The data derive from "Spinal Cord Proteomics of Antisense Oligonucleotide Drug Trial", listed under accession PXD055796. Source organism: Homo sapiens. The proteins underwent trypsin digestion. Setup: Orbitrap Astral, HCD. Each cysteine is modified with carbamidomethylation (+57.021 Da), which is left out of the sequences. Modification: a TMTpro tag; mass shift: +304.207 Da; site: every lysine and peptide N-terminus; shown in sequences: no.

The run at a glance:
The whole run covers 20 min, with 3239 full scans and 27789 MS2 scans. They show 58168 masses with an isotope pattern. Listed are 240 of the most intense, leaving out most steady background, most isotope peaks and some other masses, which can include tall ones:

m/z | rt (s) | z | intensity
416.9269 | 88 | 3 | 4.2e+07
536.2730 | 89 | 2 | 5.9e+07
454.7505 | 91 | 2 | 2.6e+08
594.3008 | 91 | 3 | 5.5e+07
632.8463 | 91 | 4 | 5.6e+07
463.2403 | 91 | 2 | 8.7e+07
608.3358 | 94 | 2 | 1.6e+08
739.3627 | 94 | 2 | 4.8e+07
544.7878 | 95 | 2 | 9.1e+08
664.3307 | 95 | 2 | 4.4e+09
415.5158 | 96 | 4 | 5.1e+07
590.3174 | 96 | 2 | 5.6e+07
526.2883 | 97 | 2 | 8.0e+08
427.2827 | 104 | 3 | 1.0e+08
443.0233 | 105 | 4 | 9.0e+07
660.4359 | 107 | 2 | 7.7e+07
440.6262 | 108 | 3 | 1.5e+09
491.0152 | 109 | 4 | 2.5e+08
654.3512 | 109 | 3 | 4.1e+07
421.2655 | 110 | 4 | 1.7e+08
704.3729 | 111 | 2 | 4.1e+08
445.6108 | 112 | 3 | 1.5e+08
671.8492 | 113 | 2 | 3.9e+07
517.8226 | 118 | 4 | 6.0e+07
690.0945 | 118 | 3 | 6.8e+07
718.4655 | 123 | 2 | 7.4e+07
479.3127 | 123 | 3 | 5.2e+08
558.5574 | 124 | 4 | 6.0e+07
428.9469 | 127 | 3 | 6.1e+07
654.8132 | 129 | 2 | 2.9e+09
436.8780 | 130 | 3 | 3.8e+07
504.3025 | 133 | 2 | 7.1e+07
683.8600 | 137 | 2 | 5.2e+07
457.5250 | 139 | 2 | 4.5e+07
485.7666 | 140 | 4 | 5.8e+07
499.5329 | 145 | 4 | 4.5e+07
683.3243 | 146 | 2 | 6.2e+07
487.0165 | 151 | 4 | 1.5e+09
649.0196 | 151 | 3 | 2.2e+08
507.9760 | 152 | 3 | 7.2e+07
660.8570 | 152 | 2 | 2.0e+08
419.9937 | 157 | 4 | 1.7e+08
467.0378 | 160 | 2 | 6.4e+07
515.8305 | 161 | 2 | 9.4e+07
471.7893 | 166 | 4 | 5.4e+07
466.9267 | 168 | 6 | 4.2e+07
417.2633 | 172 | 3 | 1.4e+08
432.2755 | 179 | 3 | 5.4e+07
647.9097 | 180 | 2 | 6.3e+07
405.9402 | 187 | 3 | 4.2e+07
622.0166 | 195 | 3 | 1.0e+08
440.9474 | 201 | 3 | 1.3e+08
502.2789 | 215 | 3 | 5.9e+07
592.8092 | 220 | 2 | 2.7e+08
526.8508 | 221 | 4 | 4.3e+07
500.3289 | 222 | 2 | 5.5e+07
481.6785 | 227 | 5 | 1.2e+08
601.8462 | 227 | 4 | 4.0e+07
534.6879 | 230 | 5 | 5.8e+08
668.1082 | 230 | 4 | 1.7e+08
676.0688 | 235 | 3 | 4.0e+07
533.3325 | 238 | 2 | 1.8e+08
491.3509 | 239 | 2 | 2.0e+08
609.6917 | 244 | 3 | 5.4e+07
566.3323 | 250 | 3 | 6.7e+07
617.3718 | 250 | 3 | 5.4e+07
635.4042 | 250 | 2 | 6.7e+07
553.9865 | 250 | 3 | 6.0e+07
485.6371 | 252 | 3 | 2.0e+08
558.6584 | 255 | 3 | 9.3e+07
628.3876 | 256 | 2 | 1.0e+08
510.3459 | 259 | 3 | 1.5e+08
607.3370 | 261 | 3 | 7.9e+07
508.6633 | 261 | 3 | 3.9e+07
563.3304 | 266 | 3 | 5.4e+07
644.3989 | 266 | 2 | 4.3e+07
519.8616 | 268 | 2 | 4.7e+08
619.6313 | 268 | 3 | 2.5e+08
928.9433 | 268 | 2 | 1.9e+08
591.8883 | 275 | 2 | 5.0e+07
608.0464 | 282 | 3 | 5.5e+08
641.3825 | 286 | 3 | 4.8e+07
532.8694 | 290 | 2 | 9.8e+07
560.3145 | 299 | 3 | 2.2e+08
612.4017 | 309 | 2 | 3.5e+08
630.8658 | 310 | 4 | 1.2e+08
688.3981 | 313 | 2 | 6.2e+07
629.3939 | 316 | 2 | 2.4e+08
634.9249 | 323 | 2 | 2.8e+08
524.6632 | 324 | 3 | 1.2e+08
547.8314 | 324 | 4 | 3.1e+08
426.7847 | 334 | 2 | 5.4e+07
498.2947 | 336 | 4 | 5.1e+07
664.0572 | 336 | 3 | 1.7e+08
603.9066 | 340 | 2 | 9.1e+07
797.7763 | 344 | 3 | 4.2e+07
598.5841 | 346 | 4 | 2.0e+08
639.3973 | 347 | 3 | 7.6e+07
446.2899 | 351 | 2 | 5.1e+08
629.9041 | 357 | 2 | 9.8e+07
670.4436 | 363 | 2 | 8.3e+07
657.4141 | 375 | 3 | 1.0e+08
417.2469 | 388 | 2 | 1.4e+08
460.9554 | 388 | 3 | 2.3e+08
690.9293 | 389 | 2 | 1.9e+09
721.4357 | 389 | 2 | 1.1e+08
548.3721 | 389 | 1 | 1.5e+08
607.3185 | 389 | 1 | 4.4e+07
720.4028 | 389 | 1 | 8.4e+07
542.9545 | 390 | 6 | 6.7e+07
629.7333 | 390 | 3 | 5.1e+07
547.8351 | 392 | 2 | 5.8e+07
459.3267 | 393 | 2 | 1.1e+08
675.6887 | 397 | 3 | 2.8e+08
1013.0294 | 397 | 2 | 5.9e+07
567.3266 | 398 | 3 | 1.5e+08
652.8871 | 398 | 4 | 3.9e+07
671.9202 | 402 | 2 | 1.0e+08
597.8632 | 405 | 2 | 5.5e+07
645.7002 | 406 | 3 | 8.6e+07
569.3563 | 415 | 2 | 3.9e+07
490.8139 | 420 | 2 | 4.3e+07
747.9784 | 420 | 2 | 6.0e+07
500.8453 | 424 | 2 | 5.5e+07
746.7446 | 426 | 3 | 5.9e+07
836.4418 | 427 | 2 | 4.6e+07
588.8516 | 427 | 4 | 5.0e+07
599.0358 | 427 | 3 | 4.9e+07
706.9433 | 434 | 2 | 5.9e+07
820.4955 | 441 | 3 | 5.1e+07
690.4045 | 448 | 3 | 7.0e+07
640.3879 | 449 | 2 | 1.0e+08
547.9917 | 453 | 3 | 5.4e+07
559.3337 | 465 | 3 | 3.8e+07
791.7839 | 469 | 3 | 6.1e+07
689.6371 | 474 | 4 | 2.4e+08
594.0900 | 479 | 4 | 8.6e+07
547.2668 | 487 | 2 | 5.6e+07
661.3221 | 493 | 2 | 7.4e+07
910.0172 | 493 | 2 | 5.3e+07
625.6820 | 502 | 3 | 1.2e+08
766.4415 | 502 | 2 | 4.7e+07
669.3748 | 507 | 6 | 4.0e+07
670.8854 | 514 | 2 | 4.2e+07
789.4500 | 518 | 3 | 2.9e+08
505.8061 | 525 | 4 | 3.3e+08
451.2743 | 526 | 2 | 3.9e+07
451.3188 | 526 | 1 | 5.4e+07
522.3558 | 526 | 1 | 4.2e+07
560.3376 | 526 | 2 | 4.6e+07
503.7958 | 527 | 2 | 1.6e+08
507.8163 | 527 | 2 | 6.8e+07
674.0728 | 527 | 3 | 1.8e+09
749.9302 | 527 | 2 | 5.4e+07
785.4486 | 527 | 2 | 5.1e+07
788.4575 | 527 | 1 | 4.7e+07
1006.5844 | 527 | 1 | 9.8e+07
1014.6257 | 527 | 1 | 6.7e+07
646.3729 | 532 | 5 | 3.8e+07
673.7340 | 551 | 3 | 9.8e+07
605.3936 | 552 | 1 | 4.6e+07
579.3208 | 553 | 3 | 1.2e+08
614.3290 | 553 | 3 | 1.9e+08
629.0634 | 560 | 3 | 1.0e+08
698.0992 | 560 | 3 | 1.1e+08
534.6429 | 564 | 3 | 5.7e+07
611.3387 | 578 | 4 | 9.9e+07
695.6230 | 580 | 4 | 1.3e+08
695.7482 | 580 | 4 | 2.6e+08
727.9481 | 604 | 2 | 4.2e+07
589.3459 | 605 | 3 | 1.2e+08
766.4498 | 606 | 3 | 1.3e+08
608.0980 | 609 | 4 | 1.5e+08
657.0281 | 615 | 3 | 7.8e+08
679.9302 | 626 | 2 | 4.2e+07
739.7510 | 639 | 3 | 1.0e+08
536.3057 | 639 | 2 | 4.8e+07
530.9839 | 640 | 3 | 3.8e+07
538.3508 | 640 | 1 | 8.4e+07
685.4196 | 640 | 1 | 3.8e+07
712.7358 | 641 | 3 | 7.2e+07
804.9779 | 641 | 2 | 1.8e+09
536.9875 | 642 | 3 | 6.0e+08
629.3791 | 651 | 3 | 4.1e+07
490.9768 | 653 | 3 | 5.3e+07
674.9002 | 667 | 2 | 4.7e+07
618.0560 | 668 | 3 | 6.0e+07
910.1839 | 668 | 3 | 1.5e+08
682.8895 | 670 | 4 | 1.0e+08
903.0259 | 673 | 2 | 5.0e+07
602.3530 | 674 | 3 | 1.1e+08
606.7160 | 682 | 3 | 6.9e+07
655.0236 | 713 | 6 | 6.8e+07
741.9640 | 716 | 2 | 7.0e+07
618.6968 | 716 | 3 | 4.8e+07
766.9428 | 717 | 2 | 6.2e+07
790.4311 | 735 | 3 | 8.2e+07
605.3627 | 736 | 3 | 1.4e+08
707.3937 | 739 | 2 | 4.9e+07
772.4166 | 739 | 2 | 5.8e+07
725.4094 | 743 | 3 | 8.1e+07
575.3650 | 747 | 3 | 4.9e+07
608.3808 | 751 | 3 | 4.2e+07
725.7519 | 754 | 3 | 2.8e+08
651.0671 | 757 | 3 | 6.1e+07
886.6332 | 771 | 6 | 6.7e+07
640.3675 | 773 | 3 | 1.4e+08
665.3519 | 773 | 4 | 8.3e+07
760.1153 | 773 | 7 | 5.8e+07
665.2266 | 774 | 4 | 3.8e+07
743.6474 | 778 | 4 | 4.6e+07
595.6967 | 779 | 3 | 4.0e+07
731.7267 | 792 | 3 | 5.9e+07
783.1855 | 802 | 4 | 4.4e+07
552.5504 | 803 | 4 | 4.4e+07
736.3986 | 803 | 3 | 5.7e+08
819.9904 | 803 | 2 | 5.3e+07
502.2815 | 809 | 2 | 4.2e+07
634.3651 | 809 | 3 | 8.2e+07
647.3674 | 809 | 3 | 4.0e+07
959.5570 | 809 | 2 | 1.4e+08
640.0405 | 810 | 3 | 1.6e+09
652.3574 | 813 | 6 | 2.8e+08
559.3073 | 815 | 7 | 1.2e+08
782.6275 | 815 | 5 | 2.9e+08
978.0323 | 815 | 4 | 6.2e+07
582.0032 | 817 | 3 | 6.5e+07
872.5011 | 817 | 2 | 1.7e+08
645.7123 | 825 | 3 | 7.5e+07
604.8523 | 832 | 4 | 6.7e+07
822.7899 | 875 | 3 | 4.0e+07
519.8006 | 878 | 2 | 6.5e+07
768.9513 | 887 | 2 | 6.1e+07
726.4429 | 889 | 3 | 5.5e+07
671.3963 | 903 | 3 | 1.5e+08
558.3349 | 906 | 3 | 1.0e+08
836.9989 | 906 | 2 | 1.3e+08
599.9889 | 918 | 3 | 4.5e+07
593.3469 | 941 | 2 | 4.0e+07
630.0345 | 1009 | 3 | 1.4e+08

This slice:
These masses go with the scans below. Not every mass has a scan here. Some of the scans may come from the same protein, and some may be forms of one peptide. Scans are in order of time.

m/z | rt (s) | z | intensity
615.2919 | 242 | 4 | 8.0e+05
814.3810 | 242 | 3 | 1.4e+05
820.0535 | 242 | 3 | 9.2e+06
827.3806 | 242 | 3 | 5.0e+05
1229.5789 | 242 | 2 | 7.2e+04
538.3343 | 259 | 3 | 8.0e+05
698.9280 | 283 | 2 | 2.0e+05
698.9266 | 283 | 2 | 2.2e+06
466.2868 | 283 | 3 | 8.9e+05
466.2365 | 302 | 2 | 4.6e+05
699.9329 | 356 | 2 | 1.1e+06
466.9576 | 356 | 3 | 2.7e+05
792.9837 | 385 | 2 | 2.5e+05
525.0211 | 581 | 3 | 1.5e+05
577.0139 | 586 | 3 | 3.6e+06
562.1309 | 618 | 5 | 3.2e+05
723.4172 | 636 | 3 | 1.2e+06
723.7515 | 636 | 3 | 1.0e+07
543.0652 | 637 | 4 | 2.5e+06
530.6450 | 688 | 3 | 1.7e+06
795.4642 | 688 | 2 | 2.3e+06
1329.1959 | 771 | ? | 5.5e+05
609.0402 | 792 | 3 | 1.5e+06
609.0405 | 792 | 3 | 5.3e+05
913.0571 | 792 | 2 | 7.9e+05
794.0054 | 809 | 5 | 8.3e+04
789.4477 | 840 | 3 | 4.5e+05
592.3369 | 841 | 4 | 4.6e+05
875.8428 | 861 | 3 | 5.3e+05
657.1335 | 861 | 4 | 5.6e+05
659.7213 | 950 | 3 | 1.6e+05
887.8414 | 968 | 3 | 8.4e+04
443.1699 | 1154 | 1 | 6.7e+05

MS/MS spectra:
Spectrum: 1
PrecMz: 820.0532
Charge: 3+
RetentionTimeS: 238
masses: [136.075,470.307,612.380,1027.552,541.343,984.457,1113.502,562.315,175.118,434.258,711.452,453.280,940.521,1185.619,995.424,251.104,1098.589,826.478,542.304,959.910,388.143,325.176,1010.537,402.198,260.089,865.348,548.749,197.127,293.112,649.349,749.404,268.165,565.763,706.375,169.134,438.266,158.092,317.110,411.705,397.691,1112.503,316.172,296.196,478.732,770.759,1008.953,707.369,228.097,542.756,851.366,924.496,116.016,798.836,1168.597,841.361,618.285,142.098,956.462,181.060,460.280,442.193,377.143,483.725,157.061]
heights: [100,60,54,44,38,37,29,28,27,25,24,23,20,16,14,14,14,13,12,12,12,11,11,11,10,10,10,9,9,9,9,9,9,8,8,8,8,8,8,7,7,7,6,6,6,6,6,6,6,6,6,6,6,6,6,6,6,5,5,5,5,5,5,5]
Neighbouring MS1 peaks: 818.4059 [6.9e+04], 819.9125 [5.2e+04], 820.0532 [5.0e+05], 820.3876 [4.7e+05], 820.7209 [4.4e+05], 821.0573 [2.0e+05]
Peak labels: 175.118 [y(1)]; 470.307 [y(4)]; 541.343 [y(5)]; 612.380 [y(6)]; 711.452 [y(7)]; 826.478 [y(8)]; 940.521 [y(9)]; 1027.552 [y(10)]; 1098.589 [y(11)]; 1185.619 [y(12)]; 434.258 [b(1)]; 562.315 [b(2)]; 649.349 [b(3)]; 706.375 [b(4)]; 984.457 [b(6)]; 1113.502 [b(7)]; 158.092 [y(1)-NH3]; 453.280 [y(4)-NH3]; 1168.597 [y(12)-NH3]; 956.462 [a(6)]; 169.134 [int(PV-CO)]; 197.127 [int(PV)]; 260.089 [int(SGD)]; 268.165 [int(APV)]; 293.112 [int(YE)]; 296.196 [int(PVV)]; 317.110 [int(SND)]; 388.143 [int(QSGD)]; 136.075 [imm(Y)]
Ranking:
1. EQSGDYECSASNDVAAPVVR, probability 0.99

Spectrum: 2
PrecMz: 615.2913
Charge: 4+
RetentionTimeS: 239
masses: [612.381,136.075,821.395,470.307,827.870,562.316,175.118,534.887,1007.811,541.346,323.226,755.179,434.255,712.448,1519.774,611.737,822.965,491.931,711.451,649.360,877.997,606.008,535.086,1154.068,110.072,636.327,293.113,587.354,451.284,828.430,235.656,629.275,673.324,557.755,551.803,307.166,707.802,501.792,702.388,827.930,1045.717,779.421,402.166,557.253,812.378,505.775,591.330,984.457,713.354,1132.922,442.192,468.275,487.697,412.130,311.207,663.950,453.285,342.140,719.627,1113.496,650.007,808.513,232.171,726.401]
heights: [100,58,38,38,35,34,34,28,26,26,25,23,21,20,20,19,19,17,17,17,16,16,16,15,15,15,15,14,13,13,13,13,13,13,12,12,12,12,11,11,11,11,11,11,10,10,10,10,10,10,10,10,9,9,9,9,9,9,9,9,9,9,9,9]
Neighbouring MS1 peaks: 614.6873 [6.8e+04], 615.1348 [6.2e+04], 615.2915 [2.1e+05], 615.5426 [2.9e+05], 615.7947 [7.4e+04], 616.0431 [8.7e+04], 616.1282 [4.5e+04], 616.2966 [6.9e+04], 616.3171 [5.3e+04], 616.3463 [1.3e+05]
Same neutral mass as scan 1, at another charge and at about the same time. Shared peaks include that scan's b(2), b(6), b(7), y(1), y(4), y(5), y(6) and y(7).
Peak labels: 175.118 [y(1)]; 470.307 [y(4)]; 235.656 [y(4)^2]; 541.346 [y(5)]; 612.381 [y(6)]; 711.451 [y(7)]; 673.324 [y(13)^2]; 434.255 [b(1)]; 562.316 [b(2)]; 821.395 [b(5)]; 984.457 [b(6)]; 1113.496 [b(7)]; 453.285 [y(4)-NH3]; 505.775 [y(10)-NH3^2]; 136.075 [imm(Y)]
Ranking:
1. EQSGDYECSASNDVAAPVVR, probability 0.99

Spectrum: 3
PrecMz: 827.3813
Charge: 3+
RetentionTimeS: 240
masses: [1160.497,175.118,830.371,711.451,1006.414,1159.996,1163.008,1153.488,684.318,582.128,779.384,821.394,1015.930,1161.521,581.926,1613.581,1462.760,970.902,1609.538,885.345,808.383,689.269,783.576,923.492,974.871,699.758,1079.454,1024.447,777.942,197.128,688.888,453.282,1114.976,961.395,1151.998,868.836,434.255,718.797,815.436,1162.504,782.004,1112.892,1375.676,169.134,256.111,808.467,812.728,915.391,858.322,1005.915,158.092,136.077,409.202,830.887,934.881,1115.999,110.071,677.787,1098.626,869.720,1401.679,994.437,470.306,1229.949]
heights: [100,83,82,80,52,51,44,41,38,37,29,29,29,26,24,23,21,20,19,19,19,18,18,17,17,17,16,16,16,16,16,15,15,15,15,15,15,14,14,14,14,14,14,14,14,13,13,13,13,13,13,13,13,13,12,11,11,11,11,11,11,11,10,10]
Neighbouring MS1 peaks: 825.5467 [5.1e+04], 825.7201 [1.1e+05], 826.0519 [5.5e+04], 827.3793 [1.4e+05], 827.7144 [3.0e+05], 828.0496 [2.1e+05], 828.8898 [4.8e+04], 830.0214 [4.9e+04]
Peak labels: 175.118 [y(1)]; 470.306 [y(4)]; 711.451 [y(7)]; 684.318 [y(13)^2]; 830.371 [y(15)^2]; 434.255 [b(1)]; 821.394 [b(5)]; 158.092 [y(1)-NH3]; 453.282 [y(4)-NH3]; 136.077 [imm(Y)]
Ranking:
1. EQSGDYECSASNDVAAPVVR and a sodium ion in place of a proton (+21.982 Da), position not fixed by the fragments, probability 0.40
2. another sequence or form, probability 0.60

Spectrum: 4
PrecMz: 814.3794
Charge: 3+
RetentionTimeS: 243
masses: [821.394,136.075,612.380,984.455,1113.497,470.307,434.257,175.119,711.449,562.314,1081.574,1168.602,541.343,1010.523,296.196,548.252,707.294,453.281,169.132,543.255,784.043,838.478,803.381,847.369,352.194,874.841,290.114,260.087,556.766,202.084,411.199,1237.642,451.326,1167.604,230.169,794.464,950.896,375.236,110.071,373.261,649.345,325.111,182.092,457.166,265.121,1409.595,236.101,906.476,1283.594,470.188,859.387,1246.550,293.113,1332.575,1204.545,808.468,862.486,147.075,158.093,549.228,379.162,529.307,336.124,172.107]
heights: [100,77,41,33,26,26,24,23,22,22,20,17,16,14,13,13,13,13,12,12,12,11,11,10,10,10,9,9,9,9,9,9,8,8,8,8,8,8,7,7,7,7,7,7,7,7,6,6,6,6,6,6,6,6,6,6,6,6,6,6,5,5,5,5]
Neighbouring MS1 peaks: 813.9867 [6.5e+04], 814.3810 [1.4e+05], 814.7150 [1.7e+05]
Compared with scan 2, this peptide measures about 17.02 Da lighter. Shared peaks include scan 2's b(5), b(6), b(7), y(1), y(4), y(5), y(6) and y(7).
Peak labels: 175.119 [y(1)]; 470.307 [y(4)]; 541.343 [y(5)]; 612.380 [y(6)]; 711.449 [y(7)]; 1010.523 [y(10)]; 1168.602 [y(12)]; 434.257 [b(1)]; 562.314 [b(2)]; 649.345 [b(3)]; 821.394 [b(5)]; 984.455 [b(6)]; 1113.497 [b(7)]; 158.093 [y(1)-NH3]; 453.281 [y(4)-NH3]; 808.468 [y(8)-H2O]; 803.381 [b(5)-H2O]; 260.087 [int(SGD)]; 293.113 [int(YE)]; 296.196 [int(PVV)]; 136.075 [imm(Y)]
Ranking:
1. EQSGDYECSASN[-17.0265]DVAAPVVR, probability 0.75
2. another sequence or form, probability 0.25

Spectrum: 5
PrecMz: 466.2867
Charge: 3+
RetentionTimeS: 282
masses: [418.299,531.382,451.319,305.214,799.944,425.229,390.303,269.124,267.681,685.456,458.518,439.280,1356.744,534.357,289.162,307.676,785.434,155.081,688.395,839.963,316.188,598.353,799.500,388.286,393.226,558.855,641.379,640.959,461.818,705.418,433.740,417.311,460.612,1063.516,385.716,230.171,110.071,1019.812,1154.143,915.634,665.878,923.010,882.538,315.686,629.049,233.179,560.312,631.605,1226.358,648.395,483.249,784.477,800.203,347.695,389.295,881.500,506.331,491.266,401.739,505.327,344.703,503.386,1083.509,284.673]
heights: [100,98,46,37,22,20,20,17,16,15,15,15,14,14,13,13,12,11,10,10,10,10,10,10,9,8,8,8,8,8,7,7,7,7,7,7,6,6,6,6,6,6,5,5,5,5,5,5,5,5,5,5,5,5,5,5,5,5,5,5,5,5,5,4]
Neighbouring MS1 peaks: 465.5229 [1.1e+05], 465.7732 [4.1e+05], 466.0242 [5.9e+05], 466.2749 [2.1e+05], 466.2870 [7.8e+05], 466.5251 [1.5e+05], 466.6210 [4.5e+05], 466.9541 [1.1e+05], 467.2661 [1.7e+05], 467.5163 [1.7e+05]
Peak labels: 451.319 [y(1)]; 598.353 [y(2)]; 433.740 [y(5)^2]; 418.299 [b(1)]; 531.382 [b(2)]; 685.456 [b(4)]; 799.500 [b(5)]; 534.357 [y(2)-CH4SO]; 648.395 [y(3)-CH4SO]; 705.418 [y(4)-CH4SO]; 401.739 [y(5)-CH4SO^2]; 425.229 [y(5)-NH3^2]; 882.538 [b(6)-CH4SO]; 390.303 [a(1)]; 503.386 [a(2)]; 460.612 [precursor-NH3^3]; 155.081 [int(PG)]; 269.124 [int(PGN)]; 305.214 [cleaved tag]
Ranking:
1. ILPGNM[+15.9949]K, probability 0.98

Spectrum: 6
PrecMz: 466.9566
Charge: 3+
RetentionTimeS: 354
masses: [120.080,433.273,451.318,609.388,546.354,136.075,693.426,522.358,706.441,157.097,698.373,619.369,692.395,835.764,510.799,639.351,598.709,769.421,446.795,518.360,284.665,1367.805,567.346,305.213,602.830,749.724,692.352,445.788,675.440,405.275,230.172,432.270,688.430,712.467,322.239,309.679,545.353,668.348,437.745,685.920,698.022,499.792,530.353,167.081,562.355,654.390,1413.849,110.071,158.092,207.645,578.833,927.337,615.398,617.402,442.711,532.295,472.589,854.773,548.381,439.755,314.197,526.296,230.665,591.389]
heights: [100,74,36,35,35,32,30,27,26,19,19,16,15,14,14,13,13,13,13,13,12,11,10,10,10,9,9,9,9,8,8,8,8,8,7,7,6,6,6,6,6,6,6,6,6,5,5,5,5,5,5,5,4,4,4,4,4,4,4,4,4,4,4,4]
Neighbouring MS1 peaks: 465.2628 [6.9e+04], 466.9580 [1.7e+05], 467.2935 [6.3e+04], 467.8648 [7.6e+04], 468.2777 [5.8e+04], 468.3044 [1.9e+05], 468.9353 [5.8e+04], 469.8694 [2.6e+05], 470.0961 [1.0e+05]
Peak labels: 451.318 [y(1)]; 522.358 [y(2)]; 609.388 [y(3)]; 706.441 [y(4)]; 433.273 [b(1)]; 546.354 [b(2)]; 693.426 [b(3)]; 688.430 [y(4)-H2O]; 405.275 [a(1)]; 518.360 [a(2)]; 120.080 [imm(F)]; 305.213 [cleaved tag]
Ranking:
1. QIFPSAK, probability 0.99

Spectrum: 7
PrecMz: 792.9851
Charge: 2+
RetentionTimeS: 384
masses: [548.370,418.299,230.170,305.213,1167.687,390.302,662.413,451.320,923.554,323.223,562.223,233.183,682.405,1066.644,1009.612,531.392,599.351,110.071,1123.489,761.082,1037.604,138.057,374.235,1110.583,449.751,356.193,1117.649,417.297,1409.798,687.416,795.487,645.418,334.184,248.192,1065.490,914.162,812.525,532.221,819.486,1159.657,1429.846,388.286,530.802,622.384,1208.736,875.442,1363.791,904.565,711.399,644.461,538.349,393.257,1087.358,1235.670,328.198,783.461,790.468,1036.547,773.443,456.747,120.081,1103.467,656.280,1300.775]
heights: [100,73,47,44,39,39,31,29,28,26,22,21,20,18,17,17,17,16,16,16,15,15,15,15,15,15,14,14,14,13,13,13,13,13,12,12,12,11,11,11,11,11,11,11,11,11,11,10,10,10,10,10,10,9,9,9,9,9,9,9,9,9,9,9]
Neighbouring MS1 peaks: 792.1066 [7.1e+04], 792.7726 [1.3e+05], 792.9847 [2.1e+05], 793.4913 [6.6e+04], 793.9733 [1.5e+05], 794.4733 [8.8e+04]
Peak labels: 451.320 [y(1)]; 548.370 [y(2)]; 662.413 [y(3)]; 790.468 [y(4)]; 1167.687 [y(7)]; 418.299 [b(1)]; 682.405 [b(3)]; 795.487 [b(4)]; 923.554 [b(5)]; 1037.604 [b(6)]; 773.443 [y(4)-NH3]; 390.302 [a(1)]; 356.193 [int(LQN)]; 305.213 [cleaved tag]
Ranking:
1. ITYLQNPK, probability 0.99

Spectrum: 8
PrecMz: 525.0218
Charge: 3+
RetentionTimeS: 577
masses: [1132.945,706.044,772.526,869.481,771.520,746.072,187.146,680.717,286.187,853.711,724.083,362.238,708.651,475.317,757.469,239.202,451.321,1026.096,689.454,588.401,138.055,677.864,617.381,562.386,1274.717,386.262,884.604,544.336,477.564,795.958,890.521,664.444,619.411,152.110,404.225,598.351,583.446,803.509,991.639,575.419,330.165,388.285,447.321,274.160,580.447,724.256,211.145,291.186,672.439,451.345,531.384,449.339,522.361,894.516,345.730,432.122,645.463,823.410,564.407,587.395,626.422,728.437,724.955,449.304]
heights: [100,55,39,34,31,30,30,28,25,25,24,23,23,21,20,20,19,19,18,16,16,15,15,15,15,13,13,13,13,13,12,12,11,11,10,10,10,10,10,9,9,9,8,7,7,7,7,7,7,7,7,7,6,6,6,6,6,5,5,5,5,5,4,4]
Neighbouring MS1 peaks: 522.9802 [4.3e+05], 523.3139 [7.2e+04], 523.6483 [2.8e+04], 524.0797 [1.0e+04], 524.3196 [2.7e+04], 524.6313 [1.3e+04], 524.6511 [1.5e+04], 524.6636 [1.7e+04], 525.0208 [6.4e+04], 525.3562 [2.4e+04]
Peak labels: nothing assigned
Ranking: none found

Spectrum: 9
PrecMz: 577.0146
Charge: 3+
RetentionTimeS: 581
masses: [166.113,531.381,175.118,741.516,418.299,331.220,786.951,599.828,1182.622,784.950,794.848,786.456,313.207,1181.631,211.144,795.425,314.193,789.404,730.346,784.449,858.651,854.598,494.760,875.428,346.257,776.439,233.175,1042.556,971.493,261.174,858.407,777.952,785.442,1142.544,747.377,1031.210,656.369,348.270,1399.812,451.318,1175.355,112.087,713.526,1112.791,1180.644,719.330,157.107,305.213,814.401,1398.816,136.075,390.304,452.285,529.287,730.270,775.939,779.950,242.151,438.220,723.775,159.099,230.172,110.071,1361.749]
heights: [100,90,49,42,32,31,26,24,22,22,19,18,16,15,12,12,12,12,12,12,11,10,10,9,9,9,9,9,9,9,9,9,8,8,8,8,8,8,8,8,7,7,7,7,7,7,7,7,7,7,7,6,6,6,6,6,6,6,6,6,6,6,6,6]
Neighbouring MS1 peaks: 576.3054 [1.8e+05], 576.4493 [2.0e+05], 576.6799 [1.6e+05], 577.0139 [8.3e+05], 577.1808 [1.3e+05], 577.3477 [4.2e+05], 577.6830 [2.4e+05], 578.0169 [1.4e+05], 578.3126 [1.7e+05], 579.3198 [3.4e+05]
Peak labels: 175.118 [y(1)]; 331.220 [y(2)]; 166.113 [y(2)^2]; 747.377 [y(6)]; 875.428 [y(7)]; 438.220 [y(7)^2]; 494.760 [y(8)^2]; 599.828 [y(10)^2]; 656.369 [y(11)^2]; 418.299 [b(1)]; 531.381 [b(2)]; 741.516 [b(4)]; 854.598 [b(5)]; 1398.816 [b(10)]; 777.952 [b(11)^2]; 157.107 [y(1)-H2O]; 313.207 [y(2)-H2O]; 314.193 [y(2)-NH3]; 529.287 [y(4)-H2O]; 730.346 [y(6)-NH3]; 858.407 [y(7)-NH3]; 971.493 [y(8)-NH3]; 1180.644 [y(10)-H2O]; 1181.631 [y(10)-NH3]; 390.304 [a(1)]; 713.526 [a(4)]; 211.144 [int(LP)]; 242.151 [int(LQ)]; 452.285 [int(PLLQ)]; 112.087 [imm(R-NH3)]; 305.213 [cleaved tag]; 1399.812 [b(10) iso1]
Ranking:
1. LLPLLQAETDRR, probability 0.99

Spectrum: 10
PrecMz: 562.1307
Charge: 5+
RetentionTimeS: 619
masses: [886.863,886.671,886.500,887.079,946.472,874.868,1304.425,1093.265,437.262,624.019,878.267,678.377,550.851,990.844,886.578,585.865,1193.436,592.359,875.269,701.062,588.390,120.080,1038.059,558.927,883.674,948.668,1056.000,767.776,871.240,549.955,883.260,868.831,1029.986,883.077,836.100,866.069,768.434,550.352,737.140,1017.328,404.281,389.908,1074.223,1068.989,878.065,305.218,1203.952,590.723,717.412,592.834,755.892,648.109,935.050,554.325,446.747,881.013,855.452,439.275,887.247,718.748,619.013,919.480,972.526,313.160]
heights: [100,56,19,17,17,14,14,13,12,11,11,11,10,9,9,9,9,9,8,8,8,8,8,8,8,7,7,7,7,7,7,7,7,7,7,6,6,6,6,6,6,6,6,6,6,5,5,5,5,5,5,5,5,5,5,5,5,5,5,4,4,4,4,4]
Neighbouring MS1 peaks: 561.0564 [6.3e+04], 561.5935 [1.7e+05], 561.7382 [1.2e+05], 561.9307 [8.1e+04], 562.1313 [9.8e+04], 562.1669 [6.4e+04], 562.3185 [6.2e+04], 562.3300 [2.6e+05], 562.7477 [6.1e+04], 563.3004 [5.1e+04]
Peak labels: 437.262 [y(4)^2]; 550.352 [y(6)^2]; 585.865 [y(7)^2]; 701.062 [y(15)^3]; 767.776 [y(17)^3]; 404.281 [b(1)]; 592.359 [b(3)]; 120.080 [imm(F)]; 550.851 [y(6)^2 iso1]
Ranking:
1. VTSIADRLNVDFALIHKER via the M+1 peak, probability 0.60
2. another sequence or form, probability 0.40

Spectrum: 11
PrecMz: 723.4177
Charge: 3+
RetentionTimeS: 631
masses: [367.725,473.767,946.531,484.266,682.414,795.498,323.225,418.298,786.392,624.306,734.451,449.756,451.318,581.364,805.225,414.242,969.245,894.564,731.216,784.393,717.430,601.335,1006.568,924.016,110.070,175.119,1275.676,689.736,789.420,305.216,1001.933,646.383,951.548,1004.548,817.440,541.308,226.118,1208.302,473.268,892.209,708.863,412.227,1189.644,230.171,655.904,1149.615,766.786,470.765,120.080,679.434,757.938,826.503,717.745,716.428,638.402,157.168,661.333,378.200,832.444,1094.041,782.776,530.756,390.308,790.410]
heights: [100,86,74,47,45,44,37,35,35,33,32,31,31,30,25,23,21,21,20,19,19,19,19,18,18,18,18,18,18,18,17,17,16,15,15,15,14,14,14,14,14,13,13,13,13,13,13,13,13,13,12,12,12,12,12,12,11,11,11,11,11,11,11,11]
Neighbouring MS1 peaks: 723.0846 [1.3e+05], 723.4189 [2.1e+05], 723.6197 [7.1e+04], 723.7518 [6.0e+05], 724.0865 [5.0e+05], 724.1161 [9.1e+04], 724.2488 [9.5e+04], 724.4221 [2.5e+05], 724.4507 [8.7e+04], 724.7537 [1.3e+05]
Peak labels: 451.318 [y(1)]; 679.434 [y(3)]; 826.503 [y(4)]; 418.298 [b(1)]; 414.242 [b(5)^2]; 449.756 [b(6)^2]; 484.266 [b(7)-H2O^2]; 541.308 [b(8)-NH3^2]; 390.308 [a(1)]; 717.745 [precursor-NH3^3]; 110.070 [imm(H)]; 120.080 [imm(F)]; 305.216 [cleaved tag]
Ranking:
1. LGHTNASIMLFEVK, probability 0.90

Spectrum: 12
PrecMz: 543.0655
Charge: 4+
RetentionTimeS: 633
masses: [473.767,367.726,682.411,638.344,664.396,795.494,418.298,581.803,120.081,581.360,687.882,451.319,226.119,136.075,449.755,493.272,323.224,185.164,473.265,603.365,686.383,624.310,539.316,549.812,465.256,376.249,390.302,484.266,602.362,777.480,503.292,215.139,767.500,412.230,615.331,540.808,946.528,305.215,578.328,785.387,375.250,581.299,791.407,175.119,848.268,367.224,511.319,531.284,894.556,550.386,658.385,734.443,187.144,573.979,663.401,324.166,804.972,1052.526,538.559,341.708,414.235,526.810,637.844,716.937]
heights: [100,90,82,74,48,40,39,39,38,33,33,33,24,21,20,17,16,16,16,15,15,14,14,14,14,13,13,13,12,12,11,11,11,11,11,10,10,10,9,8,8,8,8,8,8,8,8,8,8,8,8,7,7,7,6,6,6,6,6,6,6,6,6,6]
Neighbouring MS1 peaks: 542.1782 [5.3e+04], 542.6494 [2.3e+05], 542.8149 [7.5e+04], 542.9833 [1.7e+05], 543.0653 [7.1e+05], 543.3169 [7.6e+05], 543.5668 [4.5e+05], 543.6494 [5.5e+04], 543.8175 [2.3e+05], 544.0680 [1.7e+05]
Peak labels: 451.319 [y(1)]; 550.386 [y(2)]; 418.298 [b(1)]; 414.235 [b(5)^2]; 449.755 [b(6)^2]; 493.272 [b(7)^2]; 549.812 [b(8)^2]; 615.331 [b(9)^2]; 526.810 [y(6)-H2O^2]; 484.266 [b(7)-H2O^2]; 540.808 [b(8)-H2O^2]; 390.302 [a(1)]; 538.559 [precursor-NH3^4]; 120.081 [imm(F)]; 305.215 [cleaved tag]
Ranking:
1. LGHTNASIMLFEVK via the M+1 peak, probability 0.99

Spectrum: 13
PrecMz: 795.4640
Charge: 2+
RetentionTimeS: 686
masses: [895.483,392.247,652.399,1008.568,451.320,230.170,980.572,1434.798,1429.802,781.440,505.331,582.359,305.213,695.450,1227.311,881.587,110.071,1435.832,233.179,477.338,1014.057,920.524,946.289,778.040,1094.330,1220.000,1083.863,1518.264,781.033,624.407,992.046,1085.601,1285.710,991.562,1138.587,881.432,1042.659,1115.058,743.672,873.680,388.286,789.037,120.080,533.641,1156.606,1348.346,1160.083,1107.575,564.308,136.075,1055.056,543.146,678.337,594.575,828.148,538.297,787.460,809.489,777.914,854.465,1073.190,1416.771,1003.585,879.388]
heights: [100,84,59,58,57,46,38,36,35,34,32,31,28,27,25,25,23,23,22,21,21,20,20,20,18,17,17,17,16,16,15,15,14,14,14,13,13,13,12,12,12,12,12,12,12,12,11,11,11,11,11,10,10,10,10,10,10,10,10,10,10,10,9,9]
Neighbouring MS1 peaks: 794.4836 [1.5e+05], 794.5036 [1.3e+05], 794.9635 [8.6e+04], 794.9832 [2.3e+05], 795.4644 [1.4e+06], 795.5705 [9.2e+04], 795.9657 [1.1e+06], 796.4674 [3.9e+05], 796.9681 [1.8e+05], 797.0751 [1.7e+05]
Peak labels: 451.320 [y(1)]; 582.359 [y(2)]; 695.450 [y(3)]; 809.489 [y(4)]; 1085.601 [y(6)]; 392.247 [b(1)]; 505.331 [b(2)]; 652.399 [b(3)]; 781.440 [b(4)]; 895.483 [b(5)]; 1008.568 [b(6)]; 920.524 [y(5)-H2O]; 477.338 [a(2)]; 624.407 [a(3)]; 980.572 [a(6)]; 120.080 [imm(F)]; 305.213 [cleaved tag]
Ranking:
1. SIFENLMK, probability 0.99

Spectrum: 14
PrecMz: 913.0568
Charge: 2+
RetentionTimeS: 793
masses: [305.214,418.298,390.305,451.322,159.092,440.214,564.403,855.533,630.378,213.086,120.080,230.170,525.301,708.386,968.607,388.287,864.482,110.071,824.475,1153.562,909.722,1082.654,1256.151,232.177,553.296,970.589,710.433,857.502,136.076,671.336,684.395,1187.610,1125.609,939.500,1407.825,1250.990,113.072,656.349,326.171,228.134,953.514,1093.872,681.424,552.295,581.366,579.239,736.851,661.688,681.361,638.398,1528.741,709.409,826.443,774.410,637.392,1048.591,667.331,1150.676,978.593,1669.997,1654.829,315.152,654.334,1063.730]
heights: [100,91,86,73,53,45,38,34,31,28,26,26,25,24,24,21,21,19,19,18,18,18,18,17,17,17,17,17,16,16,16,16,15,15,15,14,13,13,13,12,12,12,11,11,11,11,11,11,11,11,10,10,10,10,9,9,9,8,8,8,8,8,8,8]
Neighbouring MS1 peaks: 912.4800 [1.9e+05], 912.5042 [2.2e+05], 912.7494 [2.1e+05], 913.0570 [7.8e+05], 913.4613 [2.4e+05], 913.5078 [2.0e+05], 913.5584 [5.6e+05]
Peak labels: 451.322 [y(1)]; 564.403 [y(2)]; 855.533 [y(4)]; 968.607 [y(5)]; 1082.654 [y(6)]; 1407.825 [y(9)]; 418.298 [b(1)]; 630.378 [b(3)]; 857.502 [b(5)]; 970.589 [b(6)]; 390.305 [a(1)]; 326.171 [int(PDI)]; 440.214 [int(PDIN)]; 553.296 [int(PDINI)]; 136.076 [imm(Y)]; 305.214 [cleaved tag]
Ranking:
1. LPDINIYQLK, probability 0.99

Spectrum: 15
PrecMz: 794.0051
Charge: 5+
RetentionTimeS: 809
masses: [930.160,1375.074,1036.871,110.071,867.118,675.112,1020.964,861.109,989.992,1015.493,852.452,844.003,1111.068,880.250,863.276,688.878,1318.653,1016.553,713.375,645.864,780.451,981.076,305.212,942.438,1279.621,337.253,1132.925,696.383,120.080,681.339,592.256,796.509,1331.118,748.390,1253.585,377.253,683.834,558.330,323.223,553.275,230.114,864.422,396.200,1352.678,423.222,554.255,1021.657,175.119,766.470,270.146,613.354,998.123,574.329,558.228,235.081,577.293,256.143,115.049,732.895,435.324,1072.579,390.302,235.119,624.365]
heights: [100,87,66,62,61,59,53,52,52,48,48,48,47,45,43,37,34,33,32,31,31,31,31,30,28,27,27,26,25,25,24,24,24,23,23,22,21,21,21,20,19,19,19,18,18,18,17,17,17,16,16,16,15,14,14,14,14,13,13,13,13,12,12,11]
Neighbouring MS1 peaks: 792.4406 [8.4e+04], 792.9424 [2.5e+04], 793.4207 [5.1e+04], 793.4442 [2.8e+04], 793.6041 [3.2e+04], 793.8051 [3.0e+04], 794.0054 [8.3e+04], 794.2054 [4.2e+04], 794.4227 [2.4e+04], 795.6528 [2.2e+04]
Peak labels: 175.119 [y(1)]; 574.329 [y(5)]; 748.390 [y(7)]; 1253.585 [y(11)]; 683.834 [y(12)^2]; 688.878 [b(9)^2]; 864.422 [y(15)-NH3^2]; 390.302 [a(1)]; 110.071 [imm(H)]; 120.080 [imm(F)]; 305.212 [cleaved tag]
Ranking:
1. LYLVFPHDSSALSNSFHHLQLFDQDSSNVVSR via the M+2 peak, probability 0.45
2. LYLVFPHDSSALSN[+0.9840]SFHHLQLFDQDSSNVVSR via the M+1 peak, probability 0.05
3. another sequence or form, probability 0.50
The 1 Da shift has two readings: isotope or deamidation.

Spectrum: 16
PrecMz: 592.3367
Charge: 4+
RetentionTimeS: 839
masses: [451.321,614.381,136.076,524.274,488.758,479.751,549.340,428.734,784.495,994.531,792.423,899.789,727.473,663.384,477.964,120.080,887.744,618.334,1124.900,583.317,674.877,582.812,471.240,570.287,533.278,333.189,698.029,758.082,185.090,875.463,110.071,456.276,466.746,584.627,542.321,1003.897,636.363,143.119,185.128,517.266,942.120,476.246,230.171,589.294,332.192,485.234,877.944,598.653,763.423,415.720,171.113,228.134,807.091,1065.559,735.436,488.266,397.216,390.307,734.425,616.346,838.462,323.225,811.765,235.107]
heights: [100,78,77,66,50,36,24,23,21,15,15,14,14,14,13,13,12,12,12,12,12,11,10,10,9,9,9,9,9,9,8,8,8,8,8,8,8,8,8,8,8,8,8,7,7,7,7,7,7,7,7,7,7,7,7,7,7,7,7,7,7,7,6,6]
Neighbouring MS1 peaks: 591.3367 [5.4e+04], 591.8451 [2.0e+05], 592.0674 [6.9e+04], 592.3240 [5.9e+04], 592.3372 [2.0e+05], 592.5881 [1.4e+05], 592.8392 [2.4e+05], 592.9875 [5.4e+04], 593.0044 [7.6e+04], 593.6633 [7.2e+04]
Peak labels: 451.321 [y(1)]; 614.381 [y(2)]; 727.473 [y(3)]; 784.495 [y(4)]; 549.340 [b(2)]; 663.384 [b(3)]; 792.423 [b(4)]; 994.531 [b(6)]; 1065.559 [b(7)]; 875.463 [b(5)-H2O]; 390.307 [a(1)]; 136.076 [imm(Y)]
Ranking:
1. LMNETTAVALAYGIYK, probability 0.99

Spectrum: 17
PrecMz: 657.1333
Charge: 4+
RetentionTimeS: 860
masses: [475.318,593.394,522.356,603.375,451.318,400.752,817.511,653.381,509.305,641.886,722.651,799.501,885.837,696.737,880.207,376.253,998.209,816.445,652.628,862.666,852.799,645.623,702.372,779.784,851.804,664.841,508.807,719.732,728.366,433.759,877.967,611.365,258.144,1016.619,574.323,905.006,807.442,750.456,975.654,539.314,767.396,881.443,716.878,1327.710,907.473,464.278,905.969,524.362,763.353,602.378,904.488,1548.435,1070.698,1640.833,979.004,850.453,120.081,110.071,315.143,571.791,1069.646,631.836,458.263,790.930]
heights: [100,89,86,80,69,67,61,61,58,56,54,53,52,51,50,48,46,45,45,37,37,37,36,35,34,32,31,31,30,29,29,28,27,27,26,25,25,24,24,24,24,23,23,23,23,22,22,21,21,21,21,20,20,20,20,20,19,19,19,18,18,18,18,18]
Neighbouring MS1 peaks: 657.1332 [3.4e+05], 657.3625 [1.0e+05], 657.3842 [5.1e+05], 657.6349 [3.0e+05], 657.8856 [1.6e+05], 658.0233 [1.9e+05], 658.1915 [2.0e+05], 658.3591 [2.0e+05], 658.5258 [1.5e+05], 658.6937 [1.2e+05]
Peak labels: 451.318 [y(1)]; 522.356 [y(2)]; 593.394 [y(3)]; 975.654 [y(7)]; 905.006 [y(15)^2]; 376.253 [b(1)]; 475.318 [b(2)]; 603.375 [b(3)]; 817.511 [b(5)]; 1016.619 [b(7)]; 799.501 [b(5)-H2O]; 652.628 [precursor-H2O^4]; 258.144 [int(TVG)]
Ranking:
1. AVQLTQAMDTSTVGVLLAAK, probability 0.90

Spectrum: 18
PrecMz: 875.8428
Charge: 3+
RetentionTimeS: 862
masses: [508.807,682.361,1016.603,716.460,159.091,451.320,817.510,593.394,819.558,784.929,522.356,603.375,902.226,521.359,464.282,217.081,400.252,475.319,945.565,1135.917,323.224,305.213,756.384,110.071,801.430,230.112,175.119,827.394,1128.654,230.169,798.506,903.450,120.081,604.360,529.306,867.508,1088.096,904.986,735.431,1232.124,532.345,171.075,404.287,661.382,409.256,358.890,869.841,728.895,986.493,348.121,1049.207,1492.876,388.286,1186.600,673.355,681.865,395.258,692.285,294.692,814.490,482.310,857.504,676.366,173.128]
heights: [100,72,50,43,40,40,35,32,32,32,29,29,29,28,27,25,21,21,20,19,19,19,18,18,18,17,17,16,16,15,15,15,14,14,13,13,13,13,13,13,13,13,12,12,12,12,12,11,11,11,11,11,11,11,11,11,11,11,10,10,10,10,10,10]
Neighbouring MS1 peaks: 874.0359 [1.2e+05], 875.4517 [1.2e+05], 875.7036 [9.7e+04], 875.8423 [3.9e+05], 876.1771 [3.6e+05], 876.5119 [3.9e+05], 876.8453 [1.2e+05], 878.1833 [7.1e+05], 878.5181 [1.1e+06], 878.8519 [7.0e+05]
Same neutral mass as scan 17, at another charge and at about the same time. Recurring here: scan 17's b(2), b(3), b(5), b(7), y(1), y(2) and y(3).
Peak labels: 451.320 [y(1)]; 522.356 [y(2)]; 593.394 [y(3)]; 819.558 [y(5)]; 475.319 [b(2)]; 603.375 [b(3)]; 716.460 [b(4)]; 817.510 [b(5)]; 945.565 [b(6)]; 1016.603 [b(7)]; 869.841 [precursor-H2O^3]; 348.121 [int(MDT)]; 305.213 [cleaved tag]
Ranking:
1. AVQLTQAMDTSTVGVLLAAK, probability 0.99

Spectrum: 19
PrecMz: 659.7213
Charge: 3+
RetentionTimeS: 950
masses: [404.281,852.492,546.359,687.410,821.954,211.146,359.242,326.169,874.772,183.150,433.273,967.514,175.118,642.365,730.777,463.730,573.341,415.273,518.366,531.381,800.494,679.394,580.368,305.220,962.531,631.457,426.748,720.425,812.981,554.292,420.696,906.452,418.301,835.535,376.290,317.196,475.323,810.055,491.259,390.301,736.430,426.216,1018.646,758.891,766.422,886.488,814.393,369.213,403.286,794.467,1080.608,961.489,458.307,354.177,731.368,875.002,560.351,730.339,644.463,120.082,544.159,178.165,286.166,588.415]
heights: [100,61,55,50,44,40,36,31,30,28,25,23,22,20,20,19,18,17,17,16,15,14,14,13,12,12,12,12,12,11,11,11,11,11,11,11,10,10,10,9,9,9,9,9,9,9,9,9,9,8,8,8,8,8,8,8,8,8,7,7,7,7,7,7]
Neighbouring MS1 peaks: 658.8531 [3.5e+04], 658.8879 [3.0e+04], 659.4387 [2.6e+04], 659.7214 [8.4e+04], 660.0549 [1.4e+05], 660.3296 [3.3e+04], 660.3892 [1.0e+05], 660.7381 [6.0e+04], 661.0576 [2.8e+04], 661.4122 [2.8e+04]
Peak labels: 175.118 [y(1)]; 359.242 [y(3)]; 286.166 [y(5)^2]; 852.492 [y(8)]; 426.748 [y(8)^2]; 967.514 [y(9)]; 1080.608 [y(10)]; 404.281 [b(1)]; 687.410 [b(3)]; 800.494 [b(4)]; 554.292 [y(5)-NH3]; 369.213 [y(7)-H2O^2]; 376.290 [a(1)]; 326.169 [int(PLD)]
Ranking:
1. VPWIPLDPLAPDLAR, probability 0.99

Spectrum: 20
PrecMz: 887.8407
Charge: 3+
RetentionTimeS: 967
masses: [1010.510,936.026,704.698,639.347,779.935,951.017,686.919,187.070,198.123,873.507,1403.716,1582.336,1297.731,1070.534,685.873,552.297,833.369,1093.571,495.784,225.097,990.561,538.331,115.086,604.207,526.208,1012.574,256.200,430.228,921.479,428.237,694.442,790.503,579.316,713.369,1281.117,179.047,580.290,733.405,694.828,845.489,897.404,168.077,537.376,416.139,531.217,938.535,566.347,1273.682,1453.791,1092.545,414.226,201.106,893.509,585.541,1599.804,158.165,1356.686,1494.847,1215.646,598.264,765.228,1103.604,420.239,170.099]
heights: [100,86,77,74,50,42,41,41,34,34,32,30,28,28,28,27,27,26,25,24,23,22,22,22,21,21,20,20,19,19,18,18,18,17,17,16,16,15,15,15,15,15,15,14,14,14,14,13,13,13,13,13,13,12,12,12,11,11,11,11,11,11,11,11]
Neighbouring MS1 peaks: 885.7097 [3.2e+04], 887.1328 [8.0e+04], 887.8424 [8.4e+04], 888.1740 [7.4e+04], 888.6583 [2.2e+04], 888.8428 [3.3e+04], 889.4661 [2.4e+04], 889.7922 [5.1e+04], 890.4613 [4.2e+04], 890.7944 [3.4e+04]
Peak labels: 893.509 [y(4)]; 990.561 [y(5)]; 495.784 [y(5)^2]; 733.405 [b(4)]
Ranking:
1. EIADLGEALATAVIPQWQK, probability 0.60
2. another sequence or form, probability 0.40

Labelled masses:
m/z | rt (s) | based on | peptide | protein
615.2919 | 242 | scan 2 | EQSGDYECSASNDVAAPVVR | NTM (or a close relative)
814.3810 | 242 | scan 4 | EQSGDYECSASN[-17.0265]DVAAPVVR (uncertain) | NTM (or a close relative), if the peptide is right
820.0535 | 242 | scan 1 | EQSGDYECSASNDVAAPVVR | NTM (or a close relative)
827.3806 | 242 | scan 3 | EQSGDYECSASNDVAAPVVR plus a sodium ion in place of a proton (+21.982 Da), site not determined (only a guess) | NTM (or a close relative), if the peptide is right
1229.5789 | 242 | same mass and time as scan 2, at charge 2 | EQSGDYECSASNDVAAPVVR | NTM (or a close relative)
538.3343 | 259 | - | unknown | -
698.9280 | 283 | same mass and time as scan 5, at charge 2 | ILPGNM[+15.9949]K | AARS1
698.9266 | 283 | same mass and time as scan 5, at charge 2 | ILPGNM[+15.9949]K | AARS1
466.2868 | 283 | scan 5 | ILPGNM[+15.9949]K | AARS1
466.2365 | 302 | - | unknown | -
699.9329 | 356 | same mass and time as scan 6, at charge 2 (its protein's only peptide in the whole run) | QIFPSAK | GRID1 (rests on one peptide)
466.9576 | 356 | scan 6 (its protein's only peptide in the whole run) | QIFPSAK | GRID1 (rests on one peptide)
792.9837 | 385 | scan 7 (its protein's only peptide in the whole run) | ITYLQNPK | FUT8 (rests on one peptide)
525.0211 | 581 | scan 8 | unknown | -
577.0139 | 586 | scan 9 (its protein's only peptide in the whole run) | LLPLLQAETDRR | NDUFA13 (rests on one peptide)
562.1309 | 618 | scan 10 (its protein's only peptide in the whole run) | VTSIADRLNVDFALIHKER via the M+1 peak (uncertain) | PRPS1, if the peptide is right (rests on one peptide)
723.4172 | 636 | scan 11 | LGHTNASIMLFEVK | NTM
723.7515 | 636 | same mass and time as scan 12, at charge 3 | LGHTNASIMLFEVK via the M+1 peak | NTM
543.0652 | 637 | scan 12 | LGHTNASIMLFEVK via the M+1 peak | NTM
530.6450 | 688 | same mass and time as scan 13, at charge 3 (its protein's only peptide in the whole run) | SIFENLMK | MTMR2 (rests on one peptide)
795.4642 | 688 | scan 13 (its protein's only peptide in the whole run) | SIFENLMK | MTMR2 (rests on one peptide)
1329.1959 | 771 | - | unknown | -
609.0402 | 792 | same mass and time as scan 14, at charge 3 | LPDINIYQLK | SMYD3
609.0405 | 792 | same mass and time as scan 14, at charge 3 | LPDINIYQLK | SMYD3
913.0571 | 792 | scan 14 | LPDINIYQLK | SMYD3
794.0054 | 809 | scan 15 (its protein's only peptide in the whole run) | LYLVFPHDSSALSNSFHHLQLFDQDSSNVVSR via the M+2 peak (only a guess) | TBC1D17, if the peptide is right (rests on one peptide)
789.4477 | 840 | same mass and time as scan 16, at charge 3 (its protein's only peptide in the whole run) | LMNETTAVALAYGIYK | HSPA4L (or a close relative) (rests on one peptide)
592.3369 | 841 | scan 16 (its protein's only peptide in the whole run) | LMNETTAVALAYGIYK | HSPA4L (or a close relative) (rests on one peptide)
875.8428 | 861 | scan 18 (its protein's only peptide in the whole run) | AVQLTQAMDTSTVGVLLAAK | SEC31A (rests on one peptide)
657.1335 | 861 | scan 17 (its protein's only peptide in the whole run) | AVQLTQAMDTSTVGVLLAAK | SEC31A (rests on one peptide)
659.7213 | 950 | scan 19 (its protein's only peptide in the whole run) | VPWIPLDPLAPDLAR | JMJD7 (rests on one peptide)
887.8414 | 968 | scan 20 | EIADLGEALATAVIPQWQK (uncertain) | AARS1, if the peptide is right
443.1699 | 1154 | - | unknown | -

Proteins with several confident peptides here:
- Scans 1, 2, 11 and 12: 2 peptides of Isoform 4 of Neurotrimin (NTM, Q9P121-4). These scans cover residues 194-213 and 301-314 of its 355 residues. 1 of the peptides could also come from a close relative. Scans 3 and 4 may belong here too.